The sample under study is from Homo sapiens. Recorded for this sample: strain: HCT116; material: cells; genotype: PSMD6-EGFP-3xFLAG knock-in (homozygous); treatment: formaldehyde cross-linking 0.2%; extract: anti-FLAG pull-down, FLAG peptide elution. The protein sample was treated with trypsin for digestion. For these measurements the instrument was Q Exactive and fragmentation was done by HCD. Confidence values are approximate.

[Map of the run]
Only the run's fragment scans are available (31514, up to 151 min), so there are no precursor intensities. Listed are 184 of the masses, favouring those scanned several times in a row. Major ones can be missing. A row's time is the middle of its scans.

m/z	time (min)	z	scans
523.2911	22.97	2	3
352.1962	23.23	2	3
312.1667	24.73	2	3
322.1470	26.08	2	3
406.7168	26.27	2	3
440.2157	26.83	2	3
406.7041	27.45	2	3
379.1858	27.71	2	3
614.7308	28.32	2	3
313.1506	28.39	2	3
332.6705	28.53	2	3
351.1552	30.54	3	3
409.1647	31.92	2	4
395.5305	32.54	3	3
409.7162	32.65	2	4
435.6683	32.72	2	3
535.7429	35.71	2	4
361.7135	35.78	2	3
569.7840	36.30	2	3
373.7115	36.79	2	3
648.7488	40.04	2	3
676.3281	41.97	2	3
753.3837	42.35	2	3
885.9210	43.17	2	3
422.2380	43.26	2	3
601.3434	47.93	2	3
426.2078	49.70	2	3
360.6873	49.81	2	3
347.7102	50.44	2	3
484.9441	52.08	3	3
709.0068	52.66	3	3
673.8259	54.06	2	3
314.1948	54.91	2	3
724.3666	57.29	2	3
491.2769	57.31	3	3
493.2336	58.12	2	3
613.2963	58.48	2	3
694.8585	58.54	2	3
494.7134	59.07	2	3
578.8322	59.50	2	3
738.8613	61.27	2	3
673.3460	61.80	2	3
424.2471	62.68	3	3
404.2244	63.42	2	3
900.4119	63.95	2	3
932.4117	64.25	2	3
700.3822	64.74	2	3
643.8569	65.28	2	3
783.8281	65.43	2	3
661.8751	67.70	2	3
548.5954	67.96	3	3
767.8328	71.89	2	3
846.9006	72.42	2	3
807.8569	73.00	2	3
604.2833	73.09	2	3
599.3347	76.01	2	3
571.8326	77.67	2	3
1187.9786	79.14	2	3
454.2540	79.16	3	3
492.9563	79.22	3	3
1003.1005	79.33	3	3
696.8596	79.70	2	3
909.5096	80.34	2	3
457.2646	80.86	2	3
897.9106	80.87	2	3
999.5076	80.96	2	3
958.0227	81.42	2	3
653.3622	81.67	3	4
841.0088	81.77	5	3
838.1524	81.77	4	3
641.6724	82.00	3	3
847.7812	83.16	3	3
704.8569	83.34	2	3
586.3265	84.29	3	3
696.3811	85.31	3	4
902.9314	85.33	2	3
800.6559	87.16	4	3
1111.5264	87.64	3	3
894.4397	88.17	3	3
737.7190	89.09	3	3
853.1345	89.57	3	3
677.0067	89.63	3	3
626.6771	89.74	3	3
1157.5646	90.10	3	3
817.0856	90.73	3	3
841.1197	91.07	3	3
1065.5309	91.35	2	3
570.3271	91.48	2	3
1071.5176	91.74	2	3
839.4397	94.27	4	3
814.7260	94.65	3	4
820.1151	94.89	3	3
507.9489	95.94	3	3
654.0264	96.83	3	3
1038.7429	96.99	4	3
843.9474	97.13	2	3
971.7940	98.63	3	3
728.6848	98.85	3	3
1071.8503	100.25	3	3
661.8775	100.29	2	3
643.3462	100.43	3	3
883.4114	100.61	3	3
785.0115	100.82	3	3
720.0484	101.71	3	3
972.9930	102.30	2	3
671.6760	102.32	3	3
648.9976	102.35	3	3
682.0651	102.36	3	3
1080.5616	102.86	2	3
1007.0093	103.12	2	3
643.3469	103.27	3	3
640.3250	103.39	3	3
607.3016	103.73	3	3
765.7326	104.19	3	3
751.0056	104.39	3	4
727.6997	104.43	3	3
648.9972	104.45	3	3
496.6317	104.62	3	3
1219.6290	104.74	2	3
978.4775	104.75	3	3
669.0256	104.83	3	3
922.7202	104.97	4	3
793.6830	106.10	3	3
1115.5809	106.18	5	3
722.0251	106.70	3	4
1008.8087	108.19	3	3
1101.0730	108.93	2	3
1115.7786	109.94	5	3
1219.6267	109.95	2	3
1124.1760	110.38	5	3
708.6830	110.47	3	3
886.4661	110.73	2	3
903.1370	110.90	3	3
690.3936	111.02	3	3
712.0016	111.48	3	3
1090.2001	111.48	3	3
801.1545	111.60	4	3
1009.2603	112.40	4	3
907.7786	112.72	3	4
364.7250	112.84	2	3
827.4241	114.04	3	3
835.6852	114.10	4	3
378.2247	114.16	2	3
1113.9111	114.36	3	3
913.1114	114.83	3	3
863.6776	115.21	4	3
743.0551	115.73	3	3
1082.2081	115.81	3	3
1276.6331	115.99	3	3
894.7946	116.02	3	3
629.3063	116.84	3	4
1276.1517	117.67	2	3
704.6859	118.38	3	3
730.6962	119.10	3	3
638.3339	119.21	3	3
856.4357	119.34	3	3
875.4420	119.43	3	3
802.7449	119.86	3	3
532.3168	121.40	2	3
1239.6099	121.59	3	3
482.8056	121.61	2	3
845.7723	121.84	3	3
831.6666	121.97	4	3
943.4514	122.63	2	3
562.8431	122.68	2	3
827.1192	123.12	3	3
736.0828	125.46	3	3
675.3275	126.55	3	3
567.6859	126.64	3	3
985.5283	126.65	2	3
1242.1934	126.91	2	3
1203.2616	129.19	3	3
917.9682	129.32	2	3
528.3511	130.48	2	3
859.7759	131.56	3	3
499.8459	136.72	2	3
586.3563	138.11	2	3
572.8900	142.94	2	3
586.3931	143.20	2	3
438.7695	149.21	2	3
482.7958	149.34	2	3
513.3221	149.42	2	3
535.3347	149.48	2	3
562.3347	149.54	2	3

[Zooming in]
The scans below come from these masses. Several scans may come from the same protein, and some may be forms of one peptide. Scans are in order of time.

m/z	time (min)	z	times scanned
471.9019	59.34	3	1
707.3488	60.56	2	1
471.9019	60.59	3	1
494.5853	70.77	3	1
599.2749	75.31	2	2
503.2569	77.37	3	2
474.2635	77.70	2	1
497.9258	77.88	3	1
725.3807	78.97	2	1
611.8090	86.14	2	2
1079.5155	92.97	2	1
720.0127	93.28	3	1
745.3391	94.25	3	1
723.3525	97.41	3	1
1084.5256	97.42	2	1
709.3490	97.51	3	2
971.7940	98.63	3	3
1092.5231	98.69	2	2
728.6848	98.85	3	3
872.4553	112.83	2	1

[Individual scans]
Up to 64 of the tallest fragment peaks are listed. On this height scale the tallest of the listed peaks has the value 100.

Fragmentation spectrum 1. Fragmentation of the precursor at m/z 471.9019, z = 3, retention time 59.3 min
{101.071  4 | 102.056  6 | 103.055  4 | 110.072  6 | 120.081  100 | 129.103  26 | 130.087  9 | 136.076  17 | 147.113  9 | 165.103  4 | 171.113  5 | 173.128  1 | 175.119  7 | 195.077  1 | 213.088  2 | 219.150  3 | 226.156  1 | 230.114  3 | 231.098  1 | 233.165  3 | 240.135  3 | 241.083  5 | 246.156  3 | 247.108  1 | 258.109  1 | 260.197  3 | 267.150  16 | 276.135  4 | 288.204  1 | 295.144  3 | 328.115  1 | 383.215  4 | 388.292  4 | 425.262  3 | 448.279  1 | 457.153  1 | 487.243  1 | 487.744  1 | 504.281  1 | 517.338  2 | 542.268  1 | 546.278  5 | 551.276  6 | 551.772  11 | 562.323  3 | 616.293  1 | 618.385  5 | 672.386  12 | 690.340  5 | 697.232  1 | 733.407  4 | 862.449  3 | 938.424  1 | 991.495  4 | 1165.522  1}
Putative peptide: FFQEEN[Deamidated]TEKLK (near certain)
Labelled peaks: {"101.071": "immonium Q", "102.056": "immonium E", "120.081": "immonium F", "129.103": "y1-H2O", "130.087": "y1-NH3", "147.113": "y1", "213.088": "internal TE-H2O", "230.114": "internal QE-CO", "231.098": "internal TE", "258.109": "internal QE", "260.197": "y2", "267.150": "a2", "276.135": "internal FQ", "295.144": "b2", "388.292": "y3", "487.243": "y8-H2O++", "487.744": "y8-H2O++ isotope", "517.338": "y4", "551.276": "y9-H2O++", "551.772": "y9-NH3++", "618.385": "y5", "733.407": "y6", "862.449": "y7", "991.495": "y8"}

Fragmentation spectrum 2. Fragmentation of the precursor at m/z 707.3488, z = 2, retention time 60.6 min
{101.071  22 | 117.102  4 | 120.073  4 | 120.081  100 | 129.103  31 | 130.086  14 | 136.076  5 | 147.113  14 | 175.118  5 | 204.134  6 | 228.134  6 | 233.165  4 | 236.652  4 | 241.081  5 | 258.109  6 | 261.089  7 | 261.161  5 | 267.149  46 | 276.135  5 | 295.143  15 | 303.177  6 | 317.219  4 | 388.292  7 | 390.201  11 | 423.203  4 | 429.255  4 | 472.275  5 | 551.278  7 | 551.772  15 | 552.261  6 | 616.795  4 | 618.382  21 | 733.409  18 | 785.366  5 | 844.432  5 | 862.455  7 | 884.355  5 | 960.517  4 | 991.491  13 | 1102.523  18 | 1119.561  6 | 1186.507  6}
The same neutral mass as scan 1, at another charge. The peaks in common include that scan's b2, y1, y3, y5, y6, y7 and y8.
Putative peptide: FFQEEN[Deamidated]TEKLK (near certain)
Labelled peaks: {"101.071": "immonium Q", "120.081": "immonium F", "129.103": "y1-H2O", "130.086": "y1-NH3", "147.113": "y1", "258.109": "internal QE", "267.149": "a2", "276.135": "internal FQ", "295.143": "b2", "388.292": "y3", "423.203": "b3", "472.275": "internal TEKL", "551.278": "y9-H2O++", "551.772": "y9-NH3++", "618.382": "y5", "733.409": "y6", "862.455": "y7", "991.491": "y8", "1102.523": "y9-NH3", "1119.561": "y9"}

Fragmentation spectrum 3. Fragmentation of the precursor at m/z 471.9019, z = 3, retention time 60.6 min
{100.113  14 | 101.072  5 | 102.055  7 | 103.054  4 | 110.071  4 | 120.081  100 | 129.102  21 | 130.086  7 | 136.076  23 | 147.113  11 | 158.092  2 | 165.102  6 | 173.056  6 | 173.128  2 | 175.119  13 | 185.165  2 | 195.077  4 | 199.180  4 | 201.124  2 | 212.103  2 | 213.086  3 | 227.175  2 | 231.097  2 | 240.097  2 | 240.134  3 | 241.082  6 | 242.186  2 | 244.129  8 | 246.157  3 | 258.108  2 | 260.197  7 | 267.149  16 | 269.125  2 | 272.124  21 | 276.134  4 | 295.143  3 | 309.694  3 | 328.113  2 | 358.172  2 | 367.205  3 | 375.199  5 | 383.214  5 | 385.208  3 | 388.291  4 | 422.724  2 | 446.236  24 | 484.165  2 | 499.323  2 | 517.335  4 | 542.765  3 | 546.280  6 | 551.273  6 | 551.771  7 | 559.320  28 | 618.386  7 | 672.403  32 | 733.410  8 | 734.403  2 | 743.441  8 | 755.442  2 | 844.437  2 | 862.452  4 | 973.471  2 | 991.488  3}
Same precursor as scan 1. Shared peaks include scan 1's y1, y2, y3, y4, y5, y6, y7 and y8.
Putative peptide: FFQEEN[Deamidated]TEKLK (near certain)
Labelled peaks: {"101.072": "immonium Q", "102.055": "immonium E", "120.081": "immonium F", "129.102": "y1-H2O", "130.086": "y1-NH3", "147.113": "y1", "242.186": "y2-H2O", "260.197": "y2", "267.149": "a2", "295.143": "b2", "309.694": "y5++", "367.205": "y6++", "388.291": "y3", "422.724": "y7-H2O++", "499.323": "y4-H2O", "517.335": "y4", "551.273": "y9-H2O++", "551.771": "y9-NH3++", "618.386": "y5", "733.410": "y6", "844.437": "y7-H2O", "862.452": "y7", "973.471": "y8-H2O", "991.488": "y8"}

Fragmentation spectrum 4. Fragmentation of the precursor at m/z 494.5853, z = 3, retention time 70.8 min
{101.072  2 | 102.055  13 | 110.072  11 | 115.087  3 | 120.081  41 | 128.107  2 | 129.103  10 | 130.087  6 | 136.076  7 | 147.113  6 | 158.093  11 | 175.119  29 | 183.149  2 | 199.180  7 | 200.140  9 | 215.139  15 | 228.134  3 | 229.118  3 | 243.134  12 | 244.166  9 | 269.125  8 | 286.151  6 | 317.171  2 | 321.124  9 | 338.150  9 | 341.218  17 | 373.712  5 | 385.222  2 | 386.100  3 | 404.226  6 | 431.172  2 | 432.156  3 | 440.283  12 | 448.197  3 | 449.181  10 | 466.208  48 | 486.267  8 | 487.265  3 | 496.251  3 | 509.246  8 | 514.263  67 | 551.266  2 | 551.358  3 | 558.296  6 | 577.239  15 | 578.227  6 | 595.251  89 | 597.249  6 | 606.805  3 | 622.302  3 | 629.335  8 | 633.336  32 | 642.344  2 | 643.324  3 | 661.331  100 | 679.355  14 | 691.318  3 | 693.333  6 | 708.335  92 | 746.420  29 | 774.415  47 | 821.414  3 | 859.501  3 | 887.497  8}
Putative peptide: ERVEFILEQM[Dioxidation]R (very likely)
Labelled peaks: {"101.072": "immonium Q", "102.055": "a1", "120.081": "immonium F", "158.093": "y1-NH3", "175.119": "y1", "215.139": "internal LE-CO", "229.118": "internal VE", "243.134": "internal LE", "269.125": "b2-NH3", "286.151": "b2", "321.124": "y2-NH3", "338.150": "y2", "385.222": "b3", "448.197": "y3-H2O", "449.181": "y3-NH3", "466.208": "y3", "486.267": "a4", "496.251": "b4-H2O", "514.263": "b4", "577.239": "y4-H2O", "578.227": "y4-NH3", "595.251": "y4", "633.336": "a5", "643.324": "b5-H2O", "661.331": "b5", "708.335": "y5", "746.420": "a6", "774.415": "b6", "821.414": "y6", "859.501": "a7", "887.497": "b7"}

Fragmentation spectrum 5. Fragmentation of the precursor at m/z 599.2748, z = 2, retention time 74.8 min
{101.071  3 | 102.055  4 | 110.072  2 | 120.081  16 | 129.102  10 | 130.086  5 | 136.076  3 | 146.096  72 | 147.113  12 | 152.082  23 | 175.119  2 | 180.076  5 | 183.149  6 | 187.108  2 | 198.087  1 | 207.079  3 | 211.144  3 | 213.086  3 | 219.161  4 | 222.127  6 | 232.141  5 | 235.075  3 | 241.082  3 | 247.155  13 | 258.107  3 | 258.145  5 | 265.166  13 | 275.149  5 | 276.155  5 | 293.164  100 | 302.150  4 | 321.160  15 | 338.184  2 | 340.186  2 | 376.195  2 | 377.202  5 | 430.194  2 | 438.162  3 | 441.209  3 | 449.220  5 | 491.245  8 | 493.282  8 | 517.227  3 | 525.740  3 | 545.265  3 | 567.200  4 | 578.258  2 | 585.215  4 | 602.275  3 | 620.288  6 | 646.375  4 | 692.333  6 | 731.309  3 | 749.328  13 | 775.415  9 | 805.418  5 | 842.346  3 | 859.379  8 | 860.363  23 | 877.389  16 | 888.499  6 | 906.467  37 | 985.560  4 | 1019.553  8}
Putative peptide: [Delta:H(2)C(2)]-FFQEENTEK (likely)
Labelled peaks: {"101.071": "immonium Q", "102.055": "immonium E", "120.081": "immonium F", "129.102": "y1-H2O", "130.086": "y1-NH3", "146.096": "a1", "147.113": "y1", "258.107": "internal QE", "258.145": "y2-H2O", "276.155": "y2", "293.164": "a2", "321.160": "b2", "377.202": "y3", "430.194": "y7-H2O++", "449.220": "b3", "491.245": "y4", "578.258": "b4", "602.275": "y5-H2O", "620.288": "y5", "749.328": "y6", "859.379": "y7-H2O", "860.363": "y7-NH3", "877.389": "y7"}

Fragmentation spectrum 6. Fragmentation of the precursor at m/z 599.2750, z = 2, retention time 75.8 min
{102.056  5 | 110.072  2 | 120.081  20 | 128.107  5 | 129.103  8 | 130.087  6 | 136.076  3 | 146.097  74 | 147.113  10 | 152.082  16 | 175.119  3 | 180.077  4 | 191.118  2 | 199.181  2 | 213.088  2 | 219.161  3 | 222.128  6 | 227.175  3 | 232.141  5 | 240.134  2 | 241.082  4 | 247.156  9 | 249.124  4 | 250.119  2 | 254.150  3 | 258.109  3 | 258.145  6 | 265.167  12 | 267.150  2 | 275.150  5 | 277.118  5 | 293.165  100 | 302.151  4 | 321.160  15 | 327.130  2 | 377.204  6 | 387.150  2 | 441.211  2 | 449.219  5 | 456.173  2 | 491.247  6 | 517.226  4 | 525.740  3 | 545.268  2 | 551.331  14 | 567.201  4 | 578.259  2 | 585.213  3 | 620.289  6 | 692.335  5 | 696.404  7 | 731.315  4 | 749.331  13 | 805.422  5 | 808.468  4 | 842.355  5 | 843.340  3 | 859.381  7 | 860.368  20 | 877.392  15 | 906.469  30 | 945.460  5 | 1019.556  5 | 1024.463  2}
Putative peptide: [Delta:H(2)C(2)]-FFQEENTEK (likely)
Labelled peaks: {"102.056": "immonium E", "120.081": "immonium F", "129.103": "y1-H2O", "130.087": "y1-NH3", "146.097": "a1", "147.113": "y1", "258.109": "internal QE", "258.145": "y2-H2O", "293.165": "a2", "321.160": "b2", "377.204": "y3", "387.150": "internal QEE", "449.219": "b3", "491.247": "y4", "578.259": "b4", "620.289": "y5", "731.315": "y6-H2O", "749.331": "y6", "859.381": "y7-H2O", "860.368": "y7-NH3", "877.392": "y7", "1024.463": "y8"}

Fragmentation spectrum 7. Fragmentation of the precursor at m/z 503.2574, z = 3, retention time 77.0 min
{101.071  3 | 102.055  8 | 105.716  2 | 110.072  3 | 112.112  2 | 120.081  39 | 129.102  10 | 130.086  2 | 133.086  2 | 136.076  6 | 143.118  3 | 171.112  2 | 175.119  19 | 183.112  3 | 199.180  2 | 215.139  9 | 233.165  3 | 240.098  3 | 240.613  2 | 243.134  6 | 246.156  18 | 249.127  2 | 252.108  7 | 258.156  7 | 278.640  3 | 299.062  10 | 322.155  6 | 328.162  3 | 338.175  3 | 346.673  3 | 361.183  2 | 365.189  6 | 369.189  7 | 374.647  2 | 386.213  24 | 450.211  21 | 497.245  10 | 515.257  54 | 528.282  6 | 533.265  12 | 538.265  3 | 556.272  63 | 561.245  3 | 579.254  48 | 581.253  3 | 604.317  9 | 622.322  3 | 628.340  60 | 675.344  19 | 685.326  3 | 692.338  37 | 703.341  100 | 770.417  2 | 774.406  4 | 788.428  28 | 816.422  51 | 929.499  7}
Putative peptide: [Acetyl]-ERVEFILEQM[Oxidation]R (long shot)
Labelled peaks: {"101.071": "immonium Q", "102.055": "immonium E", "120.081": "immonium F", "175.119": "y1", "215.139": "internal LE-CO", "243.134": "internal LE", "258.156": "y2-CH4SO", "278.640": "b4++", "322.155": "y2", "328.162": "b2", "346.673": "y5++", "361.183": "y8+++", "386.213": "y3-CH4SO", "450.211": "y3", "515.257": "y4-CH4SO", "538.265": "b4-H2O", "556.272": "b4", "561.245": "y4-H2O", "579.254": "y4", "628.340": "y5-CH4SO", "675.344": "a5", "685.326": "b5-H2O", "692.338": "y5", "703.341": "b5", "788.428": "a6", "816.422": "b6"}

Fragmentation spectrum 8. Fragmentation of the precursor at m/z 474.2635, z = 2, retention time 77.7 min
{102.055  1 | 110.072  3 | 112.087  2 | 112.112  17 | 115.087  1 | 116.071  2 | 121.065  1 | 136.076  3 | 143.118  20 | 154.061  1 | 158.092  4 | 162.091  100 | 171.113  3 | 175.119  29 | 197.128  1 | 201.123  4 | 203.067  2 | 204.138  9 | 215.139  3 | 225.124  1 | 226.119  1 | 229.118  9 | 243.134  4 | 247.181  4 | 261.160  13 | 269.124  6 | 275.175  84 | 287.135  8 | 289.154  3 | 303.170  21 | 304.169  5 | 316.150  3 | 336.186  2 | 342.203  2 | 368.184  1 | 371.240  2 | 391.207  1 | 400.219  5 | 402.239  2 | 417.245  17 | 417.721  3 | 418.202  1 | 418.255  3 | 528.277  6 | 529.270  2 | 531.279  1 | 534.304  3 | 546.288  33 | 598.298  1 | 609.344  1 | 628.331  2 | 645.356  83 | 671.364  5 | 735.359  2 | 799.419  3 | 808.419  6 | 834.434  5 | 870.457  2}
Putative peptide: [Delta:H(2)C(2)]-IYVEIER (likely)
Labelled peaks: {"102.055": "immonium E", "112.087": "immonium R-NH3", "112.112": "a1", "136.076": "immonium Y", "158.092": "y1-NH3", "175.119": "y1", "201.123": "internal VE-CO", "215.139": "internal EI-CO", "225.124": "internal EI-H2O", "229.118": "internal VE", "243.134": "internal EI", "275.175": "a2", "287.135": "y2-NH3", "303.170": "b2", "342.203": "internal VEI", "400.219": "y3-NH3", "402.239": "b3", "417.245": "y3", "528.277": "y4-H2O", "531.279": "b4", "546.288": "y4", "628.331": "y5-NH3", "645.356": "y5", "808.419": "y6"}

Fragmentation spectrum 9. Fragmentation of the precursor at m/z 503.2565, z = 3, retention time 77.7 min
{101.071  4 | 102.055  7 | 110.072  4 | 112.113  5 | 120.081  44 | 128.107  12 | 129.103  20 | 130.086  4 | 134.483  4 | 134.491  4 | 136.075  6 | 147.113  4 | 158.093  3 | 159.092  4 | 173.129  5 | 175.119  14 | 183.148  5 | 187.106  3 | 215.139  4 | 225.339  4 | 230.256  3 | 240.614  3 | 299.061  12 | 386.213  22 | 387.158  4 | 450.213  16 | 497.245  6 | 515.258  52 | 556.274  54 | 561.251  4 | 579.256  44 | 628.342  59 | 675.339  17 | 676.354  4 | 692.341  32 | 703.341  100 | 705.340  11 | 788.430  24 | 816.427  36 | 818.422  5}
Putative peptide: no confident match

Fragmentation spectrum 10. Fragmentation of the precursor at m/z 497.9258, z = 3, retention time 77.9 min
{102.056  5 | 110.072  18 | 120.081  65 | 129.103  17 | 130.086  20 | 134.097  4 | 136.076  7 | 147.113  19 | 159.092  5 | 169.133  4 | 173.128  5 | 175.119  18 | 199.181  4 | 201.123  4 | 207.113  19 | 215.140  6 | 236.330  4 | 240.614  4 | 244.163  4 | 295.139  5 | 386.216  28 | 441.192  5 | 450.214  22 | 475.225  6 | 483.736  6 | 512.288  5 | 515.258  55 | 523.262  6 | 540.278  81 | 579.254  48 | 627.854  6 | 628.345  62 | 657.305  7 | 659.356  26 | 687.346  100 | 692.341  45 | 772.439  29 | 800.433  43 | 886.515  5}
Putative peptide: [Delta:H(2)C(2)]-ERVEFILEQM[Oxidation]R (toss-up)
Labelled peaks: {"102.056": "immonium E", "120.081": "immonium F", "175.119": "y1", "295.139": "b2-NH3", "386.216": "y3-CH4SO", "450.214": "y3", "515.258": "y4-CH4SO", "540.278": "b4", "579.254": "y4", "628.345": "y5-CH4SO", "659.356": "a5", "687.346": "b5", "692.341": "y5", "772.439": "a6", "800.433": "b6"}

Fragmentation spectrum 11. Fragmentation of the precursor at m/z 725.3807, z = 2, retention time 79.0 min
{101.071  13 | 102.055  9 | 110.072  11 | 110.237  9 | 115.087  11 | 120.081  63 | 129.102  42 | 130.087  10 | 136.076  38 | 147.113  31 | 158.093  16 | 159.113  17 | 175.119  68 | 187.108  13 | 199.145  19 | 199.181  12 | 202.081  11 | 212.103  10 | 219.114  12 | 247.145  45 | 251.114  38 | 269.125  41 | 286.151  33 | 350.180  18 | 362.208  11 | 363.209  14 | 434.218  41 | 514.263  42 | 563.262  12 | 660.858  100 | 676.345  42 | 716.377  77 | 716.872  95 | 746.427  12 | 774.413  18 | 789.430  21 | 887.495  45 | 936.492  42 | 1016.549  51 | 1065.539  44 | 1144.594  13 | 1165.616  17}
Compared with scan 4, the neutral mass is about 31.99 Da lighter. Recurring here: that scan's b2, b4, b6, b7 and y1. Shifted by that mass: that scan's y3 to 434.218, y4 to 563.262, y5 to 676.345, y6 to 789.430.
Putative peptide: ERVEFILEQMR (near certain)
Labelled peaks: {"101.071": "immonium Q", "102.055": "a1", "120.081": "immonium F", "158.093": "y1-NH3", "175.119": "y1", "269.125": "b2-NH3", "286.151": "b2", "434.218": "y3", "514.263": "b4", "563.262": "y4", "660.858": "y10++", "676.345": "y5", "716.377": "prec-H2O++", "716.872": "prec-NH3++", "774.413": "b6", "789.430": "y6", "887.495": "b7", "936.492": "y7", "1016.549": "b8", "1065.539": "y8", "1144.594": "b9"}

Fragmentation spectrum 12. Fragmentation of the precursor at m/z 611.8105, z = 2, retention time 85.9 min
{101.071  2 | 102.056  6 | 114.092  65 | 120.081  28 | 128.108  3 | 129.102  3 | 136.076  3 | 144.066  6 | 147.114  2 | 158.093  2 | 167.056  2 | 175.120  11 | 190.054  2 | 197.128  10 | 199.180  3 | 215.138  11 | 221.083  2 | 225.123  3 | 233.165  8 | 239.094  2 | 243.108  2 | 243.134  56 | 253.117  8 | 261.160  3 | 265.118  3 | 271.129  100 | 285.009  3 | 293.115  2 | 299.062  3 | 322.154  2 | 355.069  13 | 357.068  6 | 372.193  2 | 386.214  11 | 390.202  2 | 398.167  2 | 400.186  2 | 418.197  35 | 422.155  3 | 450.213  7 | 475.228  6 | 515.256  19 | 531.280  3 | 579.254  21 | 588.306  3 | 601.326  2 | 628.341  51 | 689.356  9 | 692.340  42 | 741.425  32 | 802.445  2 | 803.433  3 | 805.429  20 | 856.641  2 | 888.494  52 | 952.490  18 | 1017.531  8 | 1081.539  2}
Putative peptide: [Acetyl]-VEFILEQM[Oxidation]R (very likely)
Labelled peaks: {"101.071": "immonium Q", "102.056": "immonium E", "114.092": "a1", "120.081": "immonium F", "158.093": "y1-NH3", "175.120": "y1", "233.165": "internal FI-CO", "243.134": "a2", "253.117": "b2-H2O", "261.160": "internal FI", "271.129": "b2", "322.154": "y2", "386.214": "y3-CH4SO", "390.202": "a3", "400.186": "b3-H2O", "418.197": "b3", "450.213": "y3", "515.256": "y4-CH4SO", "531.280": "b4", "579.254": "y4", "628.341": "y5-CH4SO", "692.340": "y5", "741.425": "y6-CH4SO", "805.429": "y6", "888.494": "y7-CH4SO", "952.490": "y7", "1017.531": "y8-CH4SO", "1081.539": "y8"}

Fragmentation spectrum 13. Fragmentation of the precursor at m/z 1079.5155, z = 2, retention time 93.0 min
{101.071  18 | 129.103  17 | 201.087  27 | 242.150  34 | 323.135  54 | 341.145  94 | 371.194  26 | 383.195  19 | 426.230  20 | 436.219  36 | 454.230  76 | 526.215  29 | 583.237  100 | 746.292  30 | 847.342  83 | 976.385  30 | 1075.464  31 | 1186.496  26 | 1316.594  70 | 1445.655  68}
Putative peptide: EAASILQELQVETYGSM[Dioxidation]EK (very likely)
Labelled peaks: {"101.071": "immonium Q", "129.103": "y1-H2O", "201.087": "b2", "242.150": "internal LQ", "341.145": "b4-H2O", "454.230": "b5-H2O", "526.215": "y4", "583.237": "y5", "746.292": "y6", "847.342": "y7", "976.385": "y8", "1075.464": "y9", "1186.496": "y10-NH3", "1316.594": "y11", "1445.655": "y12"}

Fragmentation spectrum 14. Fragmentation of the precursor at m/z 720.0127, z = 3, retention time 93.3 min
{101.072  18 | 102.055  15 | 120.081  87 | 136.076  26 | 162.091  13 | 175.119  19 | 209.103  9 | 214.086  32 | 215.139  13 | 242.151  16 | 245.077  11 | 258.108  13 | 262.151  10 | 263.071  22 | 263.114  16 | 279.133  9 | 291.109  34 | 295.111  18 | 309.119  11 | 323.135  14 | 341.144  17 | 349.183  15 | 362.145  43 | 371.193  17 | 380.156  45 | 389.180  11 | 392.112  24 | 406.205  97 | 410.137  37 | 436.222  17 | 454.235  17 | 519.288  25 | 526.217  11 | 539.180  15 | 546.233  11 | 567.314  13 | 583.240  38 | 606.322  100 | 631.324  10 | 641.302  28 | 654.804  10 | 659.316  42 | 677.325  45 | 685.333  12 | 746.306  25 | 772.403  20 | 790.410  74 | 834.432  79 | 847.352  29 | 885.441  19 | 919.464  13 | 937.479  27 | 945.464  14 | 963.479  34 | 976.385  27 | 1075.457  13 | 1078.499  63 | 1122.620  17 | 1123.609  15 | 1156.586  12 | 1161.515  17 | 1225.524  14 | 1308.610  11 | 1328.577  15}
Putative peptide: EAASILQELQVETYGSM[Dioxidation]EK (toss-up)
Labelled peaks: {"101.072": "immonium Q", "102.055": "a1", "136.076": "immonium Y", "341.144": "b4-H2O", "454.235": "b5-H2O", "526.217": "y4", "567.314": "b6-H2O", "583.240": "y5", "746.306": "y6", "847.352": "y7", "976.385": "y8", "1075.457": "y9"}

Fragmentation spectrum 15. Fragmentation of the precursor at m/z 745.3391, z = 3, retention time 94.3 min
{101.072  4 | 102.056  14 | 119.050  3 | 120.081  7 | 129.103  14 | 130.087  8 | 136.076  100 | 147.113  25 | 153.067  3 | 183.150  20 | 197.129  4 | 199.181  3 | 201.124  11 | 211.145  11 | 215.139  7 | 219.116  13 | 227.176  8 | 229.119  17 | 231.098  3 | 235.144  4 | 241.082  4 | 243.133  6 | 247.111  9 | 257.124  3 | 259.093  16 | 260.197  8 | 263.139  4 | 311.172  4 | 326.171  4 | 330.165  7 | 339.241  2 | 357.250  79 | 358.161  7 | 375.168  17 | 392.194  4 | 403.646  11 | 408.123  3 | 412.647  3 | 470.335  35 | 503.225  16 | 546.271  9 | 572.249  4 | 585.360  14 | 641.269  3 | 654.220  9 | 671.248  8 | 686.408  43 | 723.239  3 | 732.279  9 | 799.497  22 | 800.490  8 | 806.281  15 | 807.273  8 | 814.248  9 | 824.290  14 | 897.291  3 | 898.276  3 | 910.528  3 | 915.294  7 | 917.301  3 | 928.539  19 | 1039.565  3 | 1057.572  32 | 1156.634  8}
Putative peptide: M[Oxidation]VQQC[Trioxidation]C[Carbamidomethyl]TYVEEITDLPIK (very likely)
Labelled peaks: {"101.072": "immonium Q", "102.056": "immonium E", "129.103": "y1-H2O", "130.087": "y1-NH3", "136.076": "immonium Y", "147.113": "y1", "183.150": "internal LP-CO", "197.129": "internal IT-H2O", "201.124": "internal VE-CO", "211.145": "internal LP", "215.139": "internal IT", "219.116": "a2", "229.119": "internal VE", "231.098": "internal EE-CO", "235.144": "internal YV-CO", "241.082": "internal EE-H2O", "243.133": "internal EI", "247.111": "b2", "257.124": "internal QQ", "259.093": "internal EE", "260.197": "y2", "263.139": "internal YV", "311.172": "b3-CH4SO", "326.171": "internal DLP", "330.165": "internal ITD", "339.241": "y3-H2O", "357.250": "y3", "358.161": "internal VEE", "375.168": "b3", "470.335": "y4", "503.225": "b4", "585.360": "y5", "654.220": "b5", "686.408": "y6", "799.497": "y7", "814.248": "b6", "897.291": "b7-H2O", "898.276": "b7-NH3", "910.528": "y8-H2O", "915.294": "b7", "928.539": "y8", "1039.565": "y9-H2O", "1057.572": "y9", "1156.634": "y10"}

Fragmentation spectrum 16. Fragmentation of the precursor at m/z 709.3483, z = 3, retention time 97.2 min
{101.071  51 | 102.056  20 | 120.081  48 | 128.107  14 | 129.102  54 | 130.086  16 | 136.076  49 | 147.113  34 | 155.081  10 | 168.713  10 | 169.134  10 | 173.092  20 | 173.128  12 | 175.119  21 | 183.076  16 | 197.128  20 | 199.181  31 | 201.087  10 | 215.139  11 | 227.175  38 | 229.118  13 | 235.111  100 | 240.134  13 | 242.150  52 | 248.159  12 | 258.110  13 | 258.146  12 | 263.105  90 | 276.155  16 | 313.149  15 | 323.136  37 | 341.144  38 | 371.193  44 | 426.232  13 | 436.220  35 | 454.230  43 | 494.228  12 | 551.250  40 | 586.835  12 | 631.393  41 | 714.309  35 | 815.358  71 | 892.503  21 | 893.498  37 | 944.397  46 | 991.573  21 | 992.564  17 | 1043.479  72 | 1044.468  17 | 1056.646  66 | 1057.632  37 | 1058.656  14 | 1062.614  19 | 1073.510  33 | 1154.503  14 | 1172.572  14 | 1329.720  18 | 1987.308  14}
Relative to scan 13, the neutral mass is about 31.99 Da lighter. The peaks in common include scan 13's b2. Moved by the same mass: that scan's y4 to 494.228, y5 to 551.250, y6 to 714.309, y7 to 815.358, y8 to 944.397.
Putative peptide: EAASILQELQVETYGSMEK (near certain)
Labelled peaks: {"101.071": "immonium Q", "102.056": "a1", "129.102": "y1-H2O", "130.086": "y1-NH3", "136.076": "immonium Y", "147.113": "y1", "173.092": "a2", "183.076": "b2-H2O", "201.087": "b2", "258.146": "y2-H2O", "276.155": "y2", "341.144": "b4-H2O", "371.193": "internal LQE", "454.230": "b5-H2O", "494.228": "y4", "551.250": "y5", "714.309": "y6", "815.358": "y7", "944.397": "y8", "1043.479": "y9", "1154.503": "y10-NH3"}

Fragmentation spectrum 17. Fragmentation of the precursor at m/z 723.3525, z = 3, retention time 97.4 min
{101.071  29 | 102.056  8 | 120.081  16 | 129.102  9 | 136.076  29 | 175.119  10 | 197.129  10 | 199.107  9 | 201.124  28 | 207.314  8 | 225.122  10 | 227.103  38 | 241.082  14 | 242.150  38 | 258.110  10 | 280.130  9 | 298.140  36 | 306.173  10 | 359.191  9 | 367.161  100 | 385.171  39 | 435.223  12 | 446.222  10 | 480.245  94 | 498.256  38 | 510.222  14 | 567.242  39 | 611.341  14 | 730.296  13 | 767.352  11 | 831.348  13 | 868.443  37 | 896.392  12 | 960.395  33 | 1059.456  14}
Putative peptide: [Delta:H(2)C(2)]-EAASILQELQVETYGSM[Oxidation]EK (very likely)
Labelled peaks: {"101.071": "immonium Q", "102.056": "immonium E", "129.102": "y1-H2O", "136.076": "immonium Y", "199.107": "a2", "201.124": "internal SI", "227.103": "b2", "242.150": "internal LQ", "258.110": "internal QE", "280.130": "b3-H2O", "298.140": "b3", "359.191": "y3-CH4SO", "367.161": "b4-H2O", "385.171": "b4", "446.222": "y4-CH4SO", "480.245": "b5-H2O", "498.256": "b5", "510.222": "y4", "567.242": "y5", "611.341": "b6", "730.296": "y6", "767.352": "y7-CH4SO", "831.348": "y7", "868.443": "b8", "896.392": "y8-CH4SO", "960.395": "y8", "1059.456": "y9"}

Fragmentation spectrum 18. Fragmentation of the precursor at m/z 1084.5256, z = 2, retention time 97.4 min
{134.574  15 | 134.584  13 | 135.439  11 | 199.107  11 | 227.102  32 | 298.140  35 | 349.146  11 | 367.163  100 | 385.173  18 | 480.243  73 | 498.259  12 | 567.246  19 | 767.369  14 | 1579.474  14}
Putative peptide: [Delta:H(2)C(2)]-EAASILQELQVETYGSM[Oxidation]EK (toss-up)
Labelled peaks: {"199.107": "a2", "227.102": "b2", "298.140": "b3", "367.163": "b4-H2O", "385.173": "b4", "480.243": "b5-H2O", "498.259": "b5", "567.246": "y5"}

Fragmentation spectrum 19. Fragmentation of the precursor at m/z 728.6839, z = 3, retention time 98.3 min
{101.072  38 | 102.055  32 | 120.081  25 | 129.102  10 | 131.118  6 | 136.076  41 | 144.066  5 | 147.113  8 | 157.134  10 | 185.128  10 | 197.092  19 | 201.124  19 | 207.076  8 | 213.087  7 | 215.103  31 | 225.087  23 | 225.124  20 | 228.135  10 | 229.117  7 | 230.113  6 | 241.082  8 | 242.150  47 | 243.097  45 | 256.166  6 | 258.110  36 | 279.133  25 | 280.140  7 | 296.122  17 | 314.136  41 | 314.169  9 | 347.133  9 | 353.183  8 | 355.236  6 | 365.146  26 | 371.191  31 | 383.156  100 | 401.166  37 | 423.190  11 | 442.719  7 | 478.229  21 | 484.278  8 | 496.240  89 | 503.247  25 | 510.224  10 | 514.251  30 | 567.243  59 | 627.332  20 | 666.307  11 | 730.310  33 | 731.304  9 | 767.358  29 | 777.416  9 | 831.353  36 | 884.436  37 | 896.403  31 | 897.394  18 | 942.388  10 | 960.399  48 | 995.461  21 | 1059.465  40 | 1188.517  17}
Compared with scan 17, the neutral mass is about 15.99 Da heavier. The peaks in common include scan 17's y4, y5, y6, y7, y8 and y9. Moved by the same mass: that scan's b2 to 243.097, b3 to 314.136, b4 to 401.166, b5 to 514.251, b6 to 627.332.
Putative peptide: [Acetyl]-EAASILQELQVETYGSM[Oxidation]EK (very likely)
Labelled peaks: {"101.072": "immonium Q", "102.055": "immonium E", "129.102": "y1-H2O", "136.076": "immonium Y", "144.066": "a1", "147.113": "y1", "201.124": "internal SI", "215.103": "a2", "225.087": "b2-H2O", "228.135": "internal QV", "229.117": "internal VE", "230.113": "internal AAS", "242.150": "internal LQ", "243.097": "b2", "258.110": "internal QE", "296.122": "b3-H2O", "314.136": "b3", "353.183": "internal LQE-H2O", "355.236": "internal ILQ", "371.191": "internal LQE", "383.156": "b4-H2O", "401.166": "b4", "423.190": "y3", "484.278": "internal ILQE", "496.240": "b5-H2O", "503.247": "y5-CH4SO", "510.224": "y4", "514.251": "b5", "567.243": "y5", "627.332": "b6", "666.307": "y6-CH4SO", "730.310": "y6", "767.358": "y7-CH4SO", "831.353": "y7", "884.436": "b8", "896.403": "y8-CH4SO", "942.388": "y8-H2O", "960.399": "y8", "995.461": "y9-CH4SO", "1059.465": "y9"}

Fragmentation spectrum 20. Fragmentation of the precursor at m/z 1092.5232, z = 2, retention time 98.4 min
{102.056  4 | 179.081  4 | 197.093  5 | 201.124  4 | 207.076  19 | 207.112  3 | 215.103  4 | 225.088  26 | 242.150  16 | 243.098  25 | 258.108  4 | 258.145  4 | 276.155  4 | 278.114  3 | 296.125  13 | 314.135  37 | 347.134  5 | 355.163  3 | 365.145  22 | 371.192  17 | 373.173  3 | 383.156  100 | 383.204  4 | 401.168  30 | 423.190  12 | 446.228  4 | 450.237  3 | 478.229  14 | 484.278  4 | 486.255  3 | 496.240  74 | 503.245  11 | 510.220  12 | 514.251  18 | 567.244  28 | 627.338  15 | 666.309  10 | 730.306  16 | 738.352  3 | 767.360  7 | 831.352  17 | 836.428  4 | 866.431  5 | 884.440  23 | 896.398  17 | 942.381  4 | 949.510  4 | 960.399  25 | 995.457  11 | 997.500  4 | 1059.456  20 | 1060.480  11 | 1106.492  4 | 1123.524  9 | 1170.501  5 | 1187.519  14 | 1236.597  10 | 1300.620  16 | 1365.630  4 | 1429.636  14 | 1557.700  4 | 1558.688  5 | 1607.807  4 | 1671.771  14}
Same neutral mass as scan 19, at another charge and at about the same time. The peaks in common include that scan's b8, y3, y4, y5, y6, y7, y8 and y9.
Putative peptide: [Acetyl]-EAASILQELQVETYGSM[Oxidation]EK (very likely)
Labelled peaks: {"102.056": "immonium E", "201.124": "internal SI", "215.103": "a2", "225.088": "b2-H2O", "242.150": "internal LQ", "243.098": "b2", "258.108": "internal QE", "258.145": "y2-H2O", "276.155": "y2", "296.125": "b3-H2O", "314.135": "b3", "371.192": "internal LQE", "373.173": "a4", "383.156": "b4-H2O", "401.168": "b4", "423.190": "y3", "484.278": "internal ILQE", "486.255": "a5", "496.240": "b5-H2O", "503.245": "y5-CH4SO", "510.220": "y4", "514.251": "b5", "567.244": "y5", "627.338": "b6", "666.309": "y6-CH4SO", "730.306": "y6", "738.352": "b7-NH3", "767.360": "y7-CH4SO", "831.352": "y7", "866.431": "b8-H2O", "884.440": "b8", "896.398": "y8-CH4SO", "942.381": "y8-H2O", "960.399": "y8", "997.500": "b9", "1059.456": "y9", "1123.524": "y10-CH4SO", "1170.501": "y10-NH3", "1187.519": "y10", "1300.620": "y11", "1429.636": "y12", "1557.700": "y13"}

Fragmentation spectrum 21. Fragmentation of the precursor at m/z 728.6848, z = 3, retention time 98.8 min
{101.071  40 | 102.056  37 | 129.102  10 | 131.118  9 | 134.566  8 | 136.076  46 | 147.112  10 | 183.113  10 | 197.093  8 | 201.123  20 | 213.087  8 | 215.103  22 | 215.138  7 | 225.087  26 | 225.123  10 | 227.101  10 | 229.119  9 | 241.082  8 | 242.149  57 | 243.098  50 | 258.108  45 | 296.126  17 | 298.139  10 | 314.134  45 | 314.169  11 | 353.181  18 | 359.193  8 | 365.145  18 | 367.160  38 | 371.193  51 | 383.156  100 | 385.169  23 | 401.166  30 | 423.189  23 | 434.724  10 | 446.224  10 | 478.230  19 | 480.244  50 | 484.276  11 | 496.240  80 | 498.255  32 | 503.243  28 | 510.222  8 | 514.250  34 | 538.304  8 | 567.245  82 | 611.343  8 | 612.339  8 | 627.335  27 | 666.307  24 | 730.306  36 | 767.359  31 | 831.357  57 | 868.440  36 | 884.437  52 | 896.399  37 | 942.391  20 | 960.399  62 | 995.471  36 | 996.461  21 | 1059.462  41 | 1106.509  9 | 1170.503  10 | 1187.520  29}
Same neutral mass as scan 20, in a different charge state and at about the same time. Recurring here: that scan's y3, y4, y5, y6, y7, y8, y9 and y10.
Putative peptide: [Acetyl]-EAASILQELQVETYGSM[Oxidation]EK (very likely)
Labelled peaks: {"101.071": "immonium Q", "102.056": "immonium E", "129.102": "y1-H2O", "136.076": "immonium Y", "147.112": "y1", "183.113": "internal SI-H2O", "201.123": "internal SI", "215.103": "a2", "225.087": "b2-H2O", "229.119": "internal VE", "242.149": "internal LQ", "243.098": "b2", "258.108": "internal QE", "296.126": "b3-H2O", "314.134": "b3", "353.181": "internal LQE-H2O", "359.193": "y3-CH4SO", "371.193": "internal LQE", "383.156": "b4-H2O", "401.166": "b4", "423.189": "y3", "446.224": "y4-CH4SO", "484.276": "internal ILQE", "496.240": "b5-H2O", "503.243": "y5-CH4SO", "510.222": "y4", "514.250": "b5", "567.245": "y5", "627.335": "b6", "666.307": "y6-CH4SO", "730.306": "y6", "767.359": "y7-CH4SO", "831.357": "y7", "884.437": "b8", "896.399": "y8-CH4SO", "942.391": "y8-H2O", "960.399": "y8", "995.471": "y9-CH4SO", "1059.462": "y9", "1170.503": "y10-NH3", "1187.520": "y10"}

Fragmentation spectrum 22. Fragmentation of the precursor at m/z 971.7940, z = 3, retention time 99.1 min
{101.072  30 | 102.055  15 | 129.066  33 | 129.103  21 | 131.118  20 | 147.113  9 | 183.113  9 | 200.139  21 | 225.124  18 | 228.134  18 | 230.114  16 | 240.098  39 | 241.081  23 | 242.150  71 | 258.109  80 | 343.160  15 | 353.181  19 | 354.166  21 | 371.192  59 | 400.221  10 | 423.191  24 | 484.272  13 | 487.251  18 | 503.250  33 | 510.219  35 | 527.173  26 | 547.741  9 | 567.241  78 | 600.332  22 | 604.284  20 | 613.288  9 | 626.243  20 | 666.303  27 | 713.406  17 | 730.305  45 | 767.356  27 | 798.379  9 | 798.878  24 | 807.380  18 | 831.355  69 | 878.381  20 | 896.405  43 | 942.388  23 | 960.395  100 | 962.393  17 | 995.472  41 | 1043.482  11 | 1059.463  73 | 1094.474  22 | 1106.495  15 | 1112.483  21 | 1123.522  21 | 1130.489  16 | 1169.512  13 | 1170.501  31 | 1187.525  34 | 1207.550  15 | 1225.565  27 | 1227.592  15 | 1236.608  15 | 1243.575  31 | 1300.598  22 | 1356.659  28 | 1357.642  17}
Against scan 21, the neutral mass is about 729.33 Da heavier. Shared peaks include that scan's y3, y4, y5, y6, y7, y8, y9 and y10. Moved by the same mass: scan 21's b4 to 1130.489 (b11 here), b5 to 1243.575 (b12 here), b6 to 1356.659 (b13 here).
Putative peptide: EQN[Deamidated]GDVKEAASILQELQVETYGSM[Oxidation]EK (very likely)
Labelled peaks: {"101.072": "immonium Q", "102.055": "a1", "129.103": "y1-H2O", "147.113": "y1", "200.139": "internal QV-CO", "228.134": "internal QV", "230.114": "a2", "240.098": "b2-H2O", "241.081": "b2-NH3", "242.150": "internal LQ", "258.109": "b2", "353.181": "internal LQE-H2O", "371.192": "internal LQE", "400.221": "internal GDVK", "423.191": "y3", "484.272": "internal ILQE", "510.219": "y4", "527.173": "b5-H2O", "567.241": "y5", "613.288": "b12-H2O++", "626.243": "b6-H2O", "666.303": "y6-CH4SO", "730.305": "y6", "767.356": "y7-CH4SO", "798.379": "b15-H2O++", "798.878": "b15-NH3++", "807.380": "b15++", "831.355": "y7", "942.388": "y8-H2O", "960.395": "y8", "1059.463": "y9", "1112.483": "b11-H2O", "1123.522": "y10-CH4SO", "1130.489": "b11", "1169.512": "y10-H2O", "1170.501": "y10-NH3", "1187.525": "y10", "1225.565": "b12-H2O", "1236.608": "y11-CH4SO", "1243.575": "b12", "1300.598": "y11", "1356.659": "b13"}

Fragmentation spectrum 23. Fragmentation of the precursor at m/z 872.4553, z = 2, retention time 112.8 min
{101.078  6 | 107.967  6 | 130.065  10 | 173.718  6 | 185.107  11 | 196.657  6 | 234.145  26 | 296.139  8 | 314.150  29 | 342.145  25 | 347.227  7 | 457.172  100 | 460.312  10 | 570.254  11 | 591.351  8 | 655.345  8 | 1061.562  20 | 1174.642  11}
Putative peptide: [Delta:H(2)C(2)]-EWDLLNENIMLLSK (very likely)
Labelled peaks: {"234.145": "y2", "314.150": "a2", "342.145": "b2", "347.227": "y3", "457.172": "b3", "460.312": "y4", "570.254": "b4", "591.351": "y5", "1061.562": "y9", "1174.642": "y10"}

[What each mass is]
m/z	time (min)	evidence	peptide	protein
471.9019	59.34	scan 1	FFQEEN[Deamidated]TEKLK	PSMD12
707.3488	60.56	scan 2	FFQEEN[Deamidated]TEKLK	PSMD12
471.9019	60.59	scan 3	FFQEEN[Deamidated]TEKLK	PSMD12
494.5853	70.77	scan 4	ERVEFILEQM[Dioxidation]R	PSMD12
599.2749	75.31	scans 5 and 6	[Delta:H(2)C(2)]-FFQEENTEK (uncertain)	PSMD12, if the peptide is right
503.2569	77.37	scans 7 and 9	[Acetyl]-ERVEFILEQM[Oxidation]R (only a guess)	PSMD12, if the peptide is right
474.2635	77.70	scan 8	[Delta:H(2)C(2)]-IYVEIER (uncertain)	PSMD12, if the peptide is right
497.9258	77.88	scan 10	[Delta:H(2)C(2)]-ERVEFILEQM[Oxidation]R (only a guess)	PSMD12, if the peptide is right
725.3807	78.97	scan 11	ERVEFILEQMR	PSMD12
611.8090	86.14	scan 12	[Acetyl]-VEFILEQM[Oxidation]R	PSMD12
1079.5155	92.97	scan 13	EAASILQELQVETYGSM[Dioxidation]EK	PSMD12
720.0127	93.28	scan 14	EAASILQELQVETYGSM[Dioxidation]EK (only a guess)	PSMD12, if the peptide is right
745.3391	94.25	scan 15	M[Oxidation]VQQC[Trioxidation]C[Carbamidomethyl]TYVEEITDLPIK	PSMD12
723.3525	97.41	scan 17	[Delta:H(2)C(2)]-EAASILQELQVETYGSM[Oxidation]EK	PSMD12
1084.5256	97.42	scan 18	[Delta:H(2)C(2)]-EAASILQELQVETYGSM[Oxidation]EK (only a guess)	PSMD12, if the peptide is right
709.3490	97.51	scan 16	EAASILQELQVETYGSMEK	PSMD12
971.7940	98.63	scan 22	EQN[Deamidated]GDVKEAASILQELQVETYGSM[Oxidation]EK	PSMD12
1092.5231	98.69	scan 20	[Acetyl]-EAASILQELQVETYGSM[Oxidation]EK	PSMD12
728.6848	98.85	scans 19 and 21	[Acetyl]-EAASILQELQVETYGSM[Oxidation]EK	PSMD12
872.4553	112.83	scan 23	[Delta:H(2)C(2)]-EWDLLNENIMLLSK	PSMD12

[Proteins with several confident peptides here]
- Scans 1, 2, 3, 4, 11, 12, 13, 15, 16, 17, 19, 20, 21, 22 and 23: 7 peptides of 26S proteasome non-ATPase regulatory subunit 12 (PSMD12, O00232). These scans cover residues 79-92, 104-121, 154-179, 181-191 and 213-223 of its 456 residues. Scans 5, 6, 7, 8, 10, 14 and 18 may belong here too.